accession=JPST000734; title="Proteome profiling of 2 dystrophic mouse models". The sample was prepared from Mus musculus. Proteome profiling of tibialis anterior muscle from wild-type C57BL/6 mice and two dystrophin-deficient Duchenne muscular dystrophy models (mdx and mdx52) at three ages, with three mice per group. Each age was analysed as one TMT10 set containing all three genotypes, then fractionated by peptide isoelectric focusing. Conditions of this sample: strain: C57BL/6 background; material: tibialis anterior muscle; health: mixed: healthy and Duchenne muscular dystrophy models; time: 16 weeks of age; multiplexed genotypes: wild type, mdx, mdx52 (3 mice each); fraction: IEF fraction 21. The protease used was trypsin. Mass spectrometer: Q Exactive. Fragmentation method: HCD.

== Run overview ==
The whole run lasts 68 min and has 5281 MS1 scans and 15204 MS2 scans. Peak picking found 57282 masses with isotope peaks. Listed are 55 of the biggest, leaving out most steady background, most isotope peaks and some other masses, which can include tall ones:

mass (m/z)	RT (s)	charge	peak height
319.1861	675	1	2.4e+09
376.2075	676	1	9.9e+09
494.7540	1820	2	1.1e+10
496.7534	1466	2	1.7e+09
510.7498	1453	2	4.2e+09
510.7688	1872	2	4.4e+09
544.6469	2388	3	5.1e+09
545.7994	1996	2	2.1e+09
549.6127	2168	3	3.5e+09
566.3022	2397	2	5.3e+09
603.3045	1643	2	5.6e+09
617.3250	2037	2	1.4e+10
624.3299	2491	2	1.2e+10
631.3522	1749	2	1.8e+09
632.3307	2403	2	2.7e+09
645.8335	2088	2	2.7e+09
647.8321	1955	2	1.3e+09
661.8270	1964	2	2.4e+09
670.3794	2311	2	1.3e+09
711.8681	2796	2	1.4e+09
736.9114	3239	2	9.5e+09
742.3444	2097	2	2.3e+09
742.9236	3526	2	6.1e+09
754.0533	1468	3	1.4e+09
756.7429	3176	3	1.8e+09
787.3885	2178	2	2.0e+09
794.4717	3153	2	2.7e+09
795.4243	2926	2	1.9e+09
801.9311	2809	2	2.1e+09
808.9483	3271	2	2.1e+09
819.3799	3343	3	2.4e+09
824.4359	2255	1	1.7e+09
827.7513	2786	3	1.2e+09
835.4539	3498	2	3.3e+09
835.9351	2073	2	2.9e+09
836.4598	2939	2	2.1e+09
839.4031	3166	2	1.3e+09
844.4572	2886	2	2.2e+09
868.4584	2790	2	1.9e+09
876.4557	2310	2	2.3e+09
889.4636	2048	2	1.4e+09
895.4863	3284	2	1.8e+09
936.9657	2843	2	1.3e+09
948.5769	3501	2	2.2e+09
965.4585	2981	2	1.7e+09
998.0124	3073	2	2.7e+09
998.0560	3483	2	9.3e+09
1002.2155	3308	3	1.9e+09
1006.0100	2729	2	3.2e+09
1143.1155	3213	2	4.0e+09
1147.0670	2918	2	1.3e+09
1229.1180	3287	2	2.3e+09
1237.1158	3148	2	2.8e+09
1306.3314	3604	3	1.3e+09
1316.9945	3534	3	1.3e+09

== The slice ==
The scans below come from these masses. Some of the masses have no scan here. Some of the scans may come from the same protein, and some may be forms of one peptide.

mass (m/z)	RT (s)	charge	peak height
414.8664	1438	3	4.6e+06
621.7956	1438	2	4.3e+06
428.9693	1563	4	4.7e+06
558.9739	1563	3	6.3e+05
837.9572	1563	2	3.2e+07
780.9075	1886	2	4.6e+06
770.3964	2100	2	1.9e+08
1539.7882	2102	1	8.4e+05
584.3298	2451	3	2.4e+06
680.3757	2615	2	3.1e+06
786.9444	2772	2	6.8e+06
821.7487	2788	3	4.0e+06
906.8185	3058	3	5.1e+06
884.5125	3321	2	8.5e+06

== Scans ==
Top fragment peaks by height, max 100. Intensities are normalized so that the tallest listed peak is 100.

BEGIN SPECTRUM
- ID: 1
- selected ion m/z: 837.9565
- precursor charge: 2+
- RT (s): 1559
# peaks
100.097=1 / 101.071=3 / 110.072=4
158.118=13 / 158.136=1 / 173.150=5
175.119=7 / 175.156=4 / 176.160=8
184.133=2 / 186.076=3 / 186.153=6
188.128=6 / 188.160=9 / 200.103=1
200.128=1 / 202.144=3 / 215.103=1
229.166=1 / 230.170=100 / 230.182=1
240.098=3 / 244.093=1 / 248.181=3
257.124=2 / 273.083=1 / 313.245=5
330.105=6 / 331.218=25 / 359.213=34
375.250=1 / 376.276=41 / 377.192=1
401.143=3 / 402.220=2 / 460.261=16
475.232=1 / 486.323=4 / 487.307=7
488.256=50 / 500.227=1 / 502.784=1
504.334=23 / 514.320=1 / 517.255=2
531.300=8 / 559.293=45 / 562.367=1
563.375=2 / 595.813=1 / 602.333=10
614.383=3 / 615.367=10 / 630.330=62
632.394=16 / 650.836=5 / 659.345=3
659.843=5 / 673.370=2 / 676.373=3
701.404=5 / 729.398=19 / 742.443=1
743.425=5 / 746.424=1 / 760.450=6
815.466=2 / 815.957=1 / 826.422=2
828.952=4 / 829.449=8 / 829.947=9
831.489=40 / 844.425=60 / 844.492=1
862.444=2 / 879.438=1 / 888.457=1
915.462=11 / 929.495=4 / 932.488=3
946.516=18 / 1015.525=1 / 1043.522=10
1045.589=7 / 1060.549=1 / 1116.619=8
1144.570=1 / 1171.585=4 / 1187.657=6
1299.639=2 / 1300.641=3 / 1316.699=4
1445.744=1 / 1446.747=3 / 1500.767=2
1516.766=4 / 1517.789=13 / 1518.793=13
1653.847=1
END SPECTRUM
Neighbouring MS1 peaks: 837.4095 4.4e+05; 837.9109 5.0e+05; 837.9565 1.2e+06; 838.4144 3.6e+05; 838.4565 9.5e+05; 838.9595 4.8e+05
Suggested sequence: (+229.16)-EEAAVDAQQQK(+229.16)
Posterior probability: 99%
Also possible: n/a
Assigned peaks:
101.07	imm(Q)
200.10	internal AQ
215.10	internal VD
230.17	intact tag
257.12	internal QQ
331.22	a1
359.21	b1
376.28	y1
460.26	a2
486.32	y2-H2O
487.31	y2-NH3
488.26	b2
504.33	y2
531.30	a3
559.29	b3
602.33	a4
614.38	y3-H2O
615.37	y3-NH3
630.33	b4
632.39	y3
701.40	a5
729.40	b5
742.44	y4-H2O
743.43	y4-NH3
760.45	y4
826.42	b6-H2O
828.95	parent-H2O²⁺
829.45	parent-NH3²⁺
829.95	parent-NH3²⁺+i
831.49	y5
844.43	b6
915.46	b7
929.50	y6-NH3
946.52	y6
1015.53	a8
1043.52	b8
1045.59	y7
1116.62	y8
1171.59	b9
1187.66	y9
1299.64	b10
1316.70	y10

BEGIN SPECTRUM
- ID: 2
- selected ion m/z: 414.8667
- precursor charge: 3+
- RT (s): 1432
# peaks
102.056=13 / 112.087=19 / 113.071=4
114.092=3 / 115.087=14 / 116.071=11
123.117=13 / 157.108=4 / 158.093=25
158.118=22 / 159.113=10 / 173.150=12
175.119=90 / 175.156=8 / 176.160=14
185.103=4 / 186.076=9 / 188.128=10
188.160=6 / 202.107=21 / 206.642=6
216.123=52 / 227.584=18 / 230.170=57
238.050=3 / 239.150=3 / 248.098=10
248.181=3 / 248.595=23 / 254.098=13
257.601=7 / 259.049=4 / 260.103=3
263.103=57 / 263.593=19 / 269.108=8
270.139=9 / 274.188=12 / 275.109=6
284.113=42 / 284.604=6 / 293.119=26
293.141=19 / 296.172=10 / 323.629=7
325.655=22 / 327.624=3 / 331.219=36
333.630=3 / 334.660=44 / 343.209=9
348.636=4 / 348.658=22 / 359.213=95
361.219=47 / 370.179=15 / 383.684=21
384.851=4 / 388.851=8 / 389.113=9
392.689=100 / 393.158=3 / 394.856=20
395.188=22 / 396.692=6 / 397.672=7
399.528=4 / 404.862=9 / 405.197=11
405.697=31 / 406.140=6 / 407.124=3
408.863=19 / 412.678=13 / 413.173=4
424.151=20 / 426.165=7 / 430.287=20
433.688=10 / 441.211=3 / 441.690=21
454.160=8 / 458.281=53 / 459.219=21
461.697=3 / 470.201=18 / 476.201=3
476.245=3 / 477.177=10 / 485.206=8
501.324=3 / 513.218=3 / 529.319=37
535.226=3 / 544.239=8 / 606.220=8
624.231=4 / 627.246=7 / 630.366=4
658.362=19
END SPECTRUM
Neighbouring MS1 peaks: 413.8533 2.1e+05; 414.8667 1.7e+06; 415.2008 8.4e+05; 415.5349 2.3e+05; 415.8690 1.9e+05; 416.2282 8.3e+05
Suggested sequence: (+229.16)-EVAEADSVR with a calcium ion in place of two protons (+37.947 Da); the site is not settled
Posterior probability: 90%
Also possible: n/a
Assigned peaks:
102.06	imm(E)
112.09	imm(R-NH3)
157.11	y1-H2O
158.09	y1-NH3
175.12	y1
230.17	intact tag
248.60	y4-H2O²⁺
257.60	y4²⁺
274.19	y2
284.11	y5-H2O²⁺
284.60	y5-NH3²⁺
293.12	y5²⁺
331.22	a1
343.21	y3-H2O
348.64	y6-H2O²⁺
359.21	b1
361.22	y3
393.16	y7²⁺
408.86	parent-H2O³⁺
430.29	a2
433.69	y8-H2O²⁺
458.28	b2
501.32	a3
529.32	b3
630.37	a4
658.36	b4

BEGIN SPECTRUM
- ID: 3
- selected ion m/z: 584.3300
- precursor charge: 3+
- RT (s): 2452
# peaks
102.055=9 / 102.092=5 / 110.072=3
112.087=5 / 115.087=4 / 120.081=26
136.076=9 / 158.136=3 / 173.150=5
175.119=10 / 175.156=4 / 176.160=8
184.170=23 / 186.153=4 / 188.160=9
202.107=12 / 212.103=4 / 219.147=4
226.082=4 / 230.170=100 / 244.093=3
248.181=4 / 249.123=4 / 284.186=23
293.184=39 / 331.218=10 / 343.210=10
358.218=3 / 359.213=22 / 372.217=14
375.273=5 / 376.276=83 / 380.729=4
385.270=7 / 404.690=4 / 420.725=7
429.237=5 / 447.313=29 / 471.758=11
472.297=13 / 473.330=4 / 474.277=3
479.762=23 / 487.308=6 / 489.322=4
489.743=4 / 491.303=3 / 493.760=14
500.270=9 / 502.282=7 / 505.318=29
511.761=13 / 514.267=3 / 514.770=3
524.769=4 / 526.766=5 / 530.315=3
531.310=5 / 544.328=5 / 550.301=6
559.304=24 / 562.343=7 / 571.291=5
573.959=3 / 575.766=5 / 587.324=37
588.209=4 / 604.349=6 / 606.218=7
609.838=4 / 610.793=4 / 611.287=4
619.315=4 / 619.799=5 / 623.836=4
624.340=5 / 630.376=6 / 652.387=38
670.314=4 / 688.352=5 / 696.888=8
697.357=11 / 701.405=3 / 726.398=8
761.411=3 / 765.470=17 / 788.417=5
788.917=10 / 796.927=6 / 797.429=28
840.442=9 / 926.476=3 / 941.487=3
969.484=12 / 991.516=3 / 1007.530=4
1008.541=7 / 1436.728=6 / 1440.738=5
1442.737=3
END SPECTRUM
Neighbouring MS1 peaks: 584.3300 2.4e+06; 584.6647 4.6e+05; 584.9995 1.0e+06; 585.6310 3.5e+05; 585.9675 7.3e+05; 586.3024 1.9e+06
Suggested sequence: (+229.16)-ELDRNELFEK(+229.16)
Posterior probability: 99%
Also possible: n/a
Assigned peaks:
102.06	imm(E)
112.09	imm(R-NH3)
120.08	imm(F)
230.17	intact tag
331.22	a1
359.21	b1
372.22	b4²⁺
376.28	y1
420.73	b5-NH3²⁺
429.24	b5²⁺
472.30	b2
487.31	y2-H2O
493.76	b6²⁺
505.32	y2
550.30	b7²⁺
587.32	b3
623.84	b8²⁺
624.34	b8²⁺+i
652.39	y3
688.35	b9²⁺
696.89	y9²⁺
726.40	b4-NH3
765.47	y4
840.44	b5-NH3
969.48	b6-NH3

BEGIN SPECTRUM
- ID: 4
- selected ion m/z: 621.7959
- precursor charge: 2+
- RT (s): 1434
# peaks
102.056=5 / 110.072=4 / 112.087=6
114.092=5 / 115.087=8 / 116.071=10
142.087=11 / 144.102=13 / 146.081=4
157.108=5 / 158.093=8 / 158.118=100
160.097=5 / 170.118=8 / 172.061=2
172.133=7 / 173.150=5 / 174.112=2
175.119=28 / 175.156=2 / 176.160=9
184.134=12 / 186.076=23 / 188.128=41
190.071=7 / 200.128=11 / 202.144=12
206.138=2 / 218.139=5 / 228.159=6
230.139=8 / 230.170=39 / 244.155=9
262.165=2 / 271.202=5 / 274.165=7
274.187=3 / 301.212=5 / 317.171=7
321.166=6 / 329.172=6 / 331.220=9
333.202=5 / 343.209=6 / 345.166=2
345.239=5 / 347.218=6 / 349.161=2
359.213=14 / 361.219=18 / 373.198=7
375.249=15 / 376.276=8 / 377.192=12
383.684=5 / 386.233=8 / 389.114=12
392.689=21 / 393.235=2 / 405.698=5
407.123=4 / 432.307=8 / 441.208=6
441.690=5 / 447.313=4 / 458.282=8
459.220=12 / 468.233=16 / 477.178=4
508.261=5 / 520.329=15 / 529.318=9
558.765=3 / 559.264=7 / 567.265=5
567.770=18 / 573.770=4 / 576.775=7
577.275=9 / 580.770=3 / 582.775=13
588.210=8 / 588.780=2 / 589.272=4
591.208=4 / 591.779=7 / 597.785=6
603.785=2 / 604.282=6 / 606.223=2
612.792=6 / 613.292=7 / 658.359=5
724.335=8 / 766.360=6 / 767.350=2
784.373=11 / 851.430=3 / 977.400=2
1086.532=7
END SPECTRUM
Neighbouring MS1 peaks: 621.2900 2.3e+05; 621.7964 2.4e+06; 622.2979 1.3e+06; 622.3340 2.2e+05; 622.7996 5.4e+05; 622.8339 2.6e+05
Suggested sequence: (+229.16)-EVAEADSVR and a calcium ion in place of two protons (+37.947 Da), position not fixed by the fragments
Posterior probability: 40%
Also possible: another sequence or form - 60%
Assigned peaks:
102.06	imm(E)
112.09	imm(R-NH3)
157.11	y1-H2O
158.09	y1-NH3
175.12	y1
230.17	intact tag
274.19	y2
331.22	a1
343.21	y3-H2O
359.21	b1
361.22	y3
458.28	b2
459.22	y4-NH3
529.32	b3
612.79	parent-H2O²⁺
613.29	parent-H2O²⁺+i
767.35	b5

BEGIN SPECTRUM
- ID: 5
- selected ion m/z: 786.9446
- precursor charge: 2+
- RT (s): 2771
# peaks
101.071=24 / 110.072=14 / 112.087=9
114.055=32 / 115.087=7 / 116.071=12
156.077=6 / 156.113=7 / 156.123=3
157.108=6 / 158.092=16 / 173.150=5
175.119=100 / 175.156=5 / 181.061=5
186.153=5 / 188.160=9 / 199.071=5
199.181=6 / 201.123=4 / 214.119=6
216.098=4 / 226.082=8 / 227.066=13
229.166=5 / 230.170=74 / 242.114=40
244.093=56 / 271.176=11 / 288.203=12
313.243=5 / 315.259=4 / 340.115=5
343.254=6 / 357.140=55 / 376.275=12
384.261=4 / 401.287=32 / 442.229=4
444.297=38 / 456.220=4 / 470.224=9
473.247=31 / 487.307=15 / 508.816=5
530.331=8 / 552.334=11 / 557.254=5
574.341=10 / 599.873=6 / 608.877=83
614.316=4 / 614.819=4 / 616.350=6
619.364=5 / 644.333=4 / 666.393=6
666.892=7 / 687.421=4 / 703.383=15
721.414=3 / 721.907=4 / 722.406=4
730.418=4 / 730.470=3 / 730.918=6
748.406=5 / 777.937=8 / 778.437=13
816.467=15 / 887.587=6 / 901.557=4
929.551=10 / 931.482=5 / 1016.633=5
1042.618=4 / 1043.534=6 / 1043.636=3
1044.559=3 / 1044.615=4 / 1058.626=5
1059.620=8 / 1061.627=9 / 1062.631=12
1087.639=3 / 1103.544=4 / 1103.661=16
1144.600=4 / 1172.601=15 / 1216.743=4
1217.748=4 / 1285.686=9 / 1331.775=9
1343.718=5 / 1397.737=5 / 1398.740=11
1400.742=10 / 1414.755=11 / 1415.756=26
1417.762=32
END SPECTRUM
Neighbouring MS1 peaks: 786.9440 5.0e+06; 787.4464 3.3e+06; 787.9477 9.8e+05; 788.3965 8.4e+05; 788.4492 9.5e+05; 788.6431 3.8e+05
Suggested sequence: (+42.01)-AQDLSEK(+229.16)ELLR
Posterior probability: 99%
Also possible: n/a
Assigned peaks:
101.07	imm(Q)
112.09	imm(R-NH3)
114.06	b1
157.11	y1-H2O
158.09	y1-NH3
175.12	y1
201.12	internal LS
214.12	a2
216.10	internal QD-CO
230.17	intact tag
242.11	b2
244.09	internal QD
271.18	y2-NH3
288.20	y2
340.12	b3-NH3
357.14	b3
384.26	y3-NH3
401.29	y3
442.23	a4
444.30	y5²⁺
470.22	b4
487.31	internal EK(+229.16)
508.82	y6²⁺
530.33	y4
552.33	y7²⁺
557.25	b5
574.34	internal SEK(+229.16)
599.87	y8-H2O²⁺
608.88	y8²⁺
616.35	internal EK(+229.16)E
666.39	y9²⁺
666.89	y9²⁺+i
687.42	internal LSEK(+229.16)
703.38	internal SEK(+229.16)E
721.41	y10-H2O²⁺
721.91	y10-NH3²⁺
722.41	y10-NH3²⁺+i
730.42	y10²⁺
730.92	y10²⁺+i
777.94	parent-H2O²⁺
778.44	parent-NH3²⁺
887.59	y5
1016.63	y6
1103.66	y7
1144.60	a8
1172.60	b8
1216.74	y8
1217.75	y8+i
1285.69	b9
1331.78	y9

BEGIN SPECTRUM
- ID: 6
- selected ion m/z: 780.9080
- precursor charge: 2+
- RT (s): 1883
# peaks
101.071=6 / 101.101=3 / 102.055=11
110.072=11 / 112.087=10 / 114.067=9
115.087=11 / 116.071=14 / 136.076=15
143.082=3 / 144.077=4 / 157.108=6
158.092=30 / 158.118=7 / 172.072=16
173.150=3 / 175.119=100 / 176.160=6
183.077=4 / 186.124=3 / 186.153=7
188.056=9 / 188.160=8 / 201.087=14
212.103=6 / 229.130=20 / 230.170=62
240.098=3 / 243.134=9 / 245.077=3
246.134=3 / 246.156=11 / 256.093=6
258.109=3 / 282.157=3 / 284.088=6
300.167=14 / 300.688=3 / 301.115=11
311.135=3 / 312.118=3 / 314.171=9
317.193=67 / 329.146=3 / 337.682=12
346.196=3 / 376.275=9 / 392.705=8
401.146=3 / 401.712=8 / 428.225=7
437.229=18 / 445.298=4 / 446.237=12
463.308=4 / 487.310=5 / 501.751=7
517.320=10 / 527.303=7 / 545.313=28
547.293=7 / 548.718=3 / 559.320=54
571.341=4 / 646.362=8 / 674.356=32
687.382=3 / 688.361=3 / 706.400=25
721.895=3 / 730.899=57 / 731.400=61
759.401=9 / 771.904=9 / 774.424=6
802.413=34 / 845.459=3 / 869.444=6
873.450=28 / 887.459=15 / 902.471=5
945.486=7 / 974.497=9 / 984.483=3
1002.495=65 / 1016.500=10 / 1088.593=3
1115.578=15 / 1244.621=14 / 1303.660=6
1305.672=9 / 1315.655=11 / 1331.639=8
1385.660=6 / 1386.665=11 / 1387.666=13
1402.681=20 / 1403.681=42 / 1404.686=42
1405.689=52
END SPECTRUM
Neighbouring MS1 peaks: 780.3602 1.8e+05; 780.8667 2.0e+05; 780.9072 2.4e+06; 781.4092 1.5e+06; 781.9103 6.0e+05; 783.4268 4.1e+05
Suggested sequence: (+229.16)-SK(+100.02)EQAELEAAR
Posterior probability: 90%
Also possible: n/a
Assigned peaks:
101.07	imm(Q)
102.06	imm(E)
112.09	imm(R-NH3)
115.09	internal AA-CO
143.08	internal AA
157.11	y1-H2O
158.09	y1-NH3
175.12	y1
183.08	internal AE-H2O
201.09	internal AE
229.13	y2-NH3
230.17	intact tag
240.10	internal EQ-H2O
243.13	internal EL
246.16	y2
258.11	internal EQ
300.17	y3-NH3
311.14	internal EQA-H2O
314.17	internal AEL
317.19	y3
329.15	internal EQA
428.23	y4-H2O
437.23	b5²⁺
446.24	y4
501.75	b6²⁺
517.32	a2
527.30	b2-H2O
545.31	b2
559.32	y5
646.36	a3
674.36	b3
688.36	y6
759.40	y7
771.90	parent-H2O²⁺
774.42	a4
802.41	b4
845.46	a5
869.44	y8-H2O
873.45	b5
887.46	y8
974.50	a6
984.48	b6-H2O
1002.50	b6
1016.50	y9
1115.58	b7
1244.62	b8
1315.66	b9

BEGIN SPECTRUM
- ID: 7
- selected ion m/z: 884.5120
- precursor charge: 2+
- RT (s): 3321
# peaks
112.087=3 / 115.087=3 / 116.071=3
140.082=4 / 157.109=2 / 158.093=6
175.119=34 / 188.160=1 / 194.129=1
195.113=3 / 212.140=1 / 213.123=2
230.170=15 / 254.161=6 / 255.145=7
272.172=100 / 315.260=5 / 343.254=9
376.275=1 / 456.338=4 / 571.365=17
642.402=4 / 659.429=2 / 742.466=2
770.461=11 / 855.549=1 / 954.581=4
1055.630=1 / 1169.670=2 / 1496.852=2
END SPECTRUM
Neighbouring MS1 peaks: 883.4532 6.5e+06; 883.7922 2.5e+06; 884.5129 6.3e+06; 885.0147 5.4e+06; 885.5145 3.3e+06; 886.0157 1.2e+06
Suggested sequence: (+229.16)-LLDAQLATGGIVDPR
Posterior probability: 99%
Also possible: n/a
Assigned peaks:
112.09	imm(R-NH3)
157.11	y1-H2O
158.09	y1-NH3
175.12	y1
230.17	intact tag
254.16	y2-H2O
255.15	y2-NH3
272.17	y2
315.26	a1
343.25	b1
456.34	b2
571.37	b3
642.40	b4
742.47	a5
770.46	b5
954.58	b7
1055.63	b8
1169.67	b10
1496.85	b13

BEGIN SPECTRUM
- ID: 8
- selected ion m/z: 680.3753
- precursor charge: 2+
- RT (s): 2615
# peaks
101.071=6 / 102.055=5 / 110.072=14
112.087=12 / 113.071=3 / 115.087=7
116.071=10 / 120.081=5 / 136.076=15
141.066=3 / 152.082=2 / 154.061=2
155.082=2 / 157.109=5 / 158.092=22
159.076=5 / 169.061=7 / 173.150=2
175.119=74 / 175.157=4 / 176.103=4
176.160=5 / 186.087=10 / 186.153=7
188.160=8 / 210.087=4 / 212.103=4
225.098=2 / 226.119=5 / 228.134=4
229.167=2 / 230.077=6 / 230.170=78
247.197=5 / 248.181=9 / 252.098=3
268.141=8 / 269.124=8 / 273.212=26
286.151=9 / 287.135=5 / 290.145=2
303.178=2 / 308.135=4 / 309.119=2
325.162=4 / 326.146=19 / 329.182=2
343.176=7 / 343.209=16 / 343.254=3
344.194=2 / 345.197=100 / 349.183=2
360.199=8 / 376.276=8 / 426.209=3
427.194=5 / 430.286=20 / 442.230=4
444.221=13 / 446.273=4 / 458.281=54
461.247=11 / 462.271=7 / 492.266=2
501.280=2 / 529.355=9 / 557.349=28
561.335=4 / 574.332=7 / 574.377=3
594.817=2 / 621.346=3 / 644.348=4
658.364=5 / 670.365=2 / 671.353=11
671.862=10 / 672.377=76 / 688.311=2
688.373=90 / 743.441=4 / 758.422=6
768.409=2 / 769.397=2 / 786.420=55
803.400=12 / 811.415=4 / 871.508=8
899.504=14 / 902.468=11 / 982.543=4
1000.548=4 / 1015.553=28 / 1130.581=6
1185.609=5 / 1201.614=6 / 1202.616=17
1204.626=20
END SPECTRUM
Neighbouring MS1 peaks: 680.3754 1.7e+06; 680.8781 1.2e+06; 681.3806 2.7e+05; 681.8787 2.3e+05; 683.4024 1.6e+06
Suggested sequence: (+229.16)-N(+0.98)LVDNITGQR
Posterior probability: 99%
Also possible: n/a
Assigned peaks:
101.07	imm(Q)
112.09	imm(R-NH3)
141.07	internal TG-H2O
157.11	y1-H2O
158.09	y1-NH3
159.08	internal TG
175.12	y1
186.09	internal GQ
228.13	internal NI
230.08	internal DN
230.17	intact tag
269.12	internal TGQ-H2O
286.15	y2-NH3
287.14	internal TGQ
303.18	y2
329.18	internal NIT
343.18	y3-NH3
345.20	b1
360.20	y3
430.29	a2
442.23	internal LVDN
444.22	y4-NH3
458.28	b2
461.25	y4
529.36	a3
557.35	b3
574.33	y5
670.37	y6-H2O
671.35	y6-NH3
671.86	parent-NH3²⁺
672.38	b4
688.37	y6
758.42	a5
768.41	b5-H2O
769.40	b5-NH3
786.42	b5
803.40	y7
871.51	a6
899.50	b6
902.47	y8
982.54	b7-H2O
1000.55	b7
1015.55	y9

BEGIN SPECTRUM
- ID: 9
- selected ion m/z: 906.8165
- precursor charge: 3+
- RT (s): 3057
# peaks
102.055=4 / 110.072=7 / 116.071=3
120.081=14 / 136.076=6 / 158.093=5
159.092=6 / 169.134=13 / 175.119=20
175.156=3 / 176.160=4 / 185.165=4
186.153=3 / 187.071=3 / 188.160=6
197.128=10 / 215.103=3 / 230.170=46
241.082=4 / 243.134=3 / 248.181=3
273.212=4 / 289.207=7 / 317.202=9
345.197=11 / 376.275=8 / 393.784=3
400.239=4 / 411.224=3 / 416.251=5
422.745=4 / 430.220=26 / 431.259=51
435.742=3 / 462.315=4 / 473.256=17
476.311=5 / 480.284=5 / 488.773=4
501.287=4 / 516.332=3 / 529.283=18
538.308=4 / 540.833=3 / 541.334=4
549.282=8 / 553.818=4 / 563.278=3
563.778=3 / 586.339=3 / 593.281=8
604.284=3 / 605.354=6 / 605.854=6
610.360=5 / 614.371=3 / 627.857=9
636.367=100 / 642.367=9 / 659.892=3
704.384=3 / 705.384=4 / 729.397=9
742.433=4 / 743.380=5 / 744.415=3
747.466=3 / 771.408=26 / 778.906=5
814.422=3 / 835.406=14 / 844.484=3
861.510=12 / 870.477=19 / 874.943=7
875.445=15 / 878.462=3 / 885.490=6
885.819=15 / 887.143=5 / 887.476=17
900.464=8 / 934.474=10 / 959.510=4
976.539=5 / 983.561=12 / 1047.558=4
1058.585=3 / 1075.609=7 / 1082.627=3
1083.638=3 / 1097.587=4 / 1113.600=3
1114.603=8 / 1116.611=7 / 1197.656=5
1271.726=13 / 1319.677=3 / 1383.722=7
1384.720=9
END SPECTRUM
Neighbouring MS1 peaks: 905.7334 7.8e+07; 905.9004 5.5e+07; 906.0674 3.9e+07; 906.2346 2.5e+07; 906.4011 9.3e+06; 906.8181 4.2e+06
Suggested sequence: (+229.16)-SM(+15.99)EIEVLVDADPVVDNSQK(+229.16)R
Posterior probability: 99%
Also possible: n/a
Assigned peaks:
102.06	imm(E)
158.09	y1-NH3
175.12	y1
230.17	intact tag
289.21	a1
317.20	b1
400.24	b2-CH4SO
411.22	internal DPVV
422.75	y5-NH3²⁺
431.26	y5²⁺
488.77	y6²⁺
529.28	b3-CH4SO
538.31	y7²⁺
593.28	b3
627.86	y9-NH3²⁺
636.37	y9²⁺
642.37	b4-CH4SO
729.40	y11²⁺
747.47	y4
771.41	b5-CH4SO
835.41	b5
844.48	y5-NH3
861.51	y5
870.48	b6-CH4SO
885.49	parent-CH4SO³⁺
885.82	parent-CH4SO³⁺+i
934.47	b6
959.51	y6-NH3
976.54	y6
983.56	b7-CH4SO
1047.56	b7
1058.59	y7-NH3
1075.61	y7
1082.63	b8-CH4SO
1083.64	b8-CH4SO+i
1197.66	b9-CH4SO
1271.73	y9
1383.72	b11-CH4SO
1384.72	b11-CH4SO+i

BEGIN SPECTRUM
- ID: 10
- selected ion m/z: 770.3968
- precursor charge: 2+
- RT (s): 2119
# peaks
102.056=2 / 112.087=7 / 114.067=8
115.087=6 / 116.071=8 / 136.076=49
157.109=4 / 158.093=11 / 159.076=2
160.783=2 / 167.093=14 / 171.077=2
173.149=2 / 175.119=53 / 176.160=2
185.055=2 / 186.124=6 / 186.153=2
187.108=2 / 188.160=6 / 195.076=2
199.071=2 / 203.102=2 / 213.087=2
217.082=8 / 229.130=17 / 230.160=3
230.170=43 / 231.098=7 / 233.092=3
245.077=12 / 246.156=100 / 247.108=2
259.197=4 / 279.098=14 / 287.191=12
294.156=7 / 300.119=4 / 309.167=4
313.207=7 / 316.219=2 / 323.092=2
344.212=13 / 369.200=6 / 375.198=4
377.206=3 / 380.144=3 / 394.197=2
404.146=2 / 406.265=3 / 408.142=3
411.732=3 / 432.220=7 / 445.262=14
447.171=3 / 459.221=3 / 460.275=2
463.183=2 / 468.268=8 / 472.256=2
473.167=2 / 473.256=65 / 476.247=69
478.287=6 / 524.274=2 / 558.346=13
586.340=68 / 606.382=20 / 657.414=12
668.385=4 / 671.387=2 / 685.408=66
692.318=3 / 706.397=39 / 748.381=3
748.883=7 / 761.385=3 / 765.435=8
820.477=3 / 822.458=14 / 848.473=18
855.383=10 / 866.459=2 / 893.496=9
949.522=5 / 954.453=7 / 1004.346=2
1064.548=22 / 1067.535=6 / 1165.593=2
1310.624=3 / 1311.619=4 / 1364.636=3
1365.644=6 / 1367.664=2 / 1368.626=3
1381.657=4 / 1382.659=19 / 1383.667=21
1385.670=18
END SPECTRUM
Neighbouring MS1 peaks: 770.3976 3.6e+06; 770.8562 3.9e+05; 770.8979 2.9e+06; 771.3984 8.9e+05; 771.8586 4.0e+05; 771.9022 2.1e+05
Suggested sequence: (+229.16)-GGELVYTDTEAR
Posterior probability: 99%
Also possible: n/a
Assigned peaks:
102.06	imm(E)
112.09	imm(R-NH3)
136.08	imm(Y)
157.11	y1-H2O
158.09	y1-NH3
175.12	y1
199.07	internal TD-H2O
203.10	internal TE-CO
213.09	internal TE-H2O
217.08	internal TD
229.13	y2-NH3
230.17	intact tag
231.10	internal TE
246.16	y2
259.20	a1
287.19	b1
316.22	a2
344.21	b2
375.20	y3
380.14	internal YTD
445.26	a3
447.17	internal TDTE
459.22	y4-NH3
473.26	b3
476.25	y4
558.35	a4
586.34	b4
657.41	a5
685.41	b5
692.32	y6
761.39	parent-H2O²⁺
820.48	a6
848.47	b6
855.38	y7
949.52	b7
954.45	y8
1064.55	b8
1067.54	y9
1165.59	b9

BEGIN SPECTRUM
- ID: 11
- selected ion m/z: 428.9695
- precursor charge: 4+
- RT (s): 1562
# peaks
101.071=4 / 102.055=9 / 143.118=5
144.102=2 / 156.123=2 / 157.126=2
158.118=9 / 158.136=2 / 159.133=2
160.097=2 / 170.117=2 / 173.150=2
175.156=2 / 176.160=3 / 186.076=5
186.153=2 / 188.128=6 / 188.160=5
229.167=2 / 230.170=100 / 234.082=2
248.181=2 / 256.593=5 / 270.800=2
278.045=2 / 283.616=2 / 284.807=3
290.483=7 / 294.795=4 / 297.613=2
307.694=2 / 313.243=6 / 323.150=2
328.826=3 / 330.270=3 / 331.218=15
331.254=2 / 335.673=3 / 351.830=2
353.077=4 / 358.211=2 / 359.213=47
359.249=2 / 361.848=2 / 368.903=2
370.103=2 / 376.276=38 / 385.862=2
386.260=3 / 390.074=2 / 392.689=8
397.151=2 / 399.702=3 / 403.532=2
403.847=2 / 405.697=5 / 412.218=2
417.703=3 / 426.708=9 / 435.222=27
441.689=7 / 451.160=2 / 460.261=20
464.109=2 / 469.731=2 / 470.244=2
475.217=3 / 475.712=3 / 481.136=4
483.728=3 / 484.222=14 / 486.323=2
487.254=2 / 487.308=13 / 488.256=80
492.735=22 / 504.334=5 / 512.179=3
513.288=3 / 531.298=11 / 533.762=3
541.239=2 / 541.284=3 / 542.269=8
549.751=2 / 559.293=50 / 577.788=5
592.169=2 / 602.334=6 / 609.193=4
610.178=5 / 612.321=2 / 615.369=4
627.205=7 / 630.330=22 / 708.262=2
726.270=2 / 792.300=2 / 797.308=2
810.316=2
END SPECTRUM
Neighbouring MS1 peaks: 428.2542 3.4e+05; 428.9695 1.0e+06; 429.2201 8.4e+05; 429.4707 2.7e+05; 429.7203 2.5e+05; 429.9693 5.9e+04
Suggested sequence: unassigned

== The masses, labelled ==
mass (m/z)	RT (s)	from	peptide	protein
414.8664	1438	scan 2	(+229.16)-EVAEADSVR with a calcium ion in place of two protons (+37.947 Da) (unlocalised)	Plec
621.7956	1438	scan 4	(+229.16)-EVAEADSVR with a calcium ion in place of two protons (+37.947 Da); the site is not settled (only a guess)	Plec, if the peptide is right
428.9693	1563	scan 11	unlabelled	-
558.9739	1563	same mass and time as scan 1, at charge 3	(+229.16)-EEAAVDAQQQK(+229.16)	Plec
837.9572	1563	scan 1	(+229.16)-EEAAVDAQQQK(+229.16)	Plec
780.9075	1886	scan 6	(+229.16)-SK(+100.02)EQAELEAAR	Plec
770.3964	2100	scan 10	(+229.16)-GGELVYTDTEAR	Plec
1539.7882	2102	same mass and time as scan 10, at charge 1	(+229.16)-GGELVYTDTEAR	Plec
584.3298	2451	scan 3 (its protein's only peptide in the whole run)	(+229.16)-ELDRNELFEK(+229.16)	Opa1 (rests on one peptide)
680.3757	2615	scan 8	(+229.16)-N(+0.98)LVDNITGQR	Plec
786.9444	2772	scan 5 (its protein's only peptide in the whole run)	(+42.01)-AQDLSEK(+229.16)ELLR	Gngt2 (rests on one peptide)
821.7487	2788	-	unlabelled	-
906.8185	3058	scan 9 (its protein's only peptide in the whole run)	(+229.16)-SM(+15.99)EIEVLVDADPVVDNSQK(+229.16)R	Acot7 (rests on one peptide)
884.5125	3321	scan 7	(+229.16)-LLDAQLATGGIVDPR	Plec

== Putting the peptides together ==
- Scans 1, 2, 6, 7, 8 and 10: 6 peptides of Plectin (Plec, Q9QXS1). These scans cover residues 1550-1560, 2106-2116, 3035-3046, 3153-3161, 3943-3957 and 4445-4454 of its 4691 residues. Scan 4 may belong here too.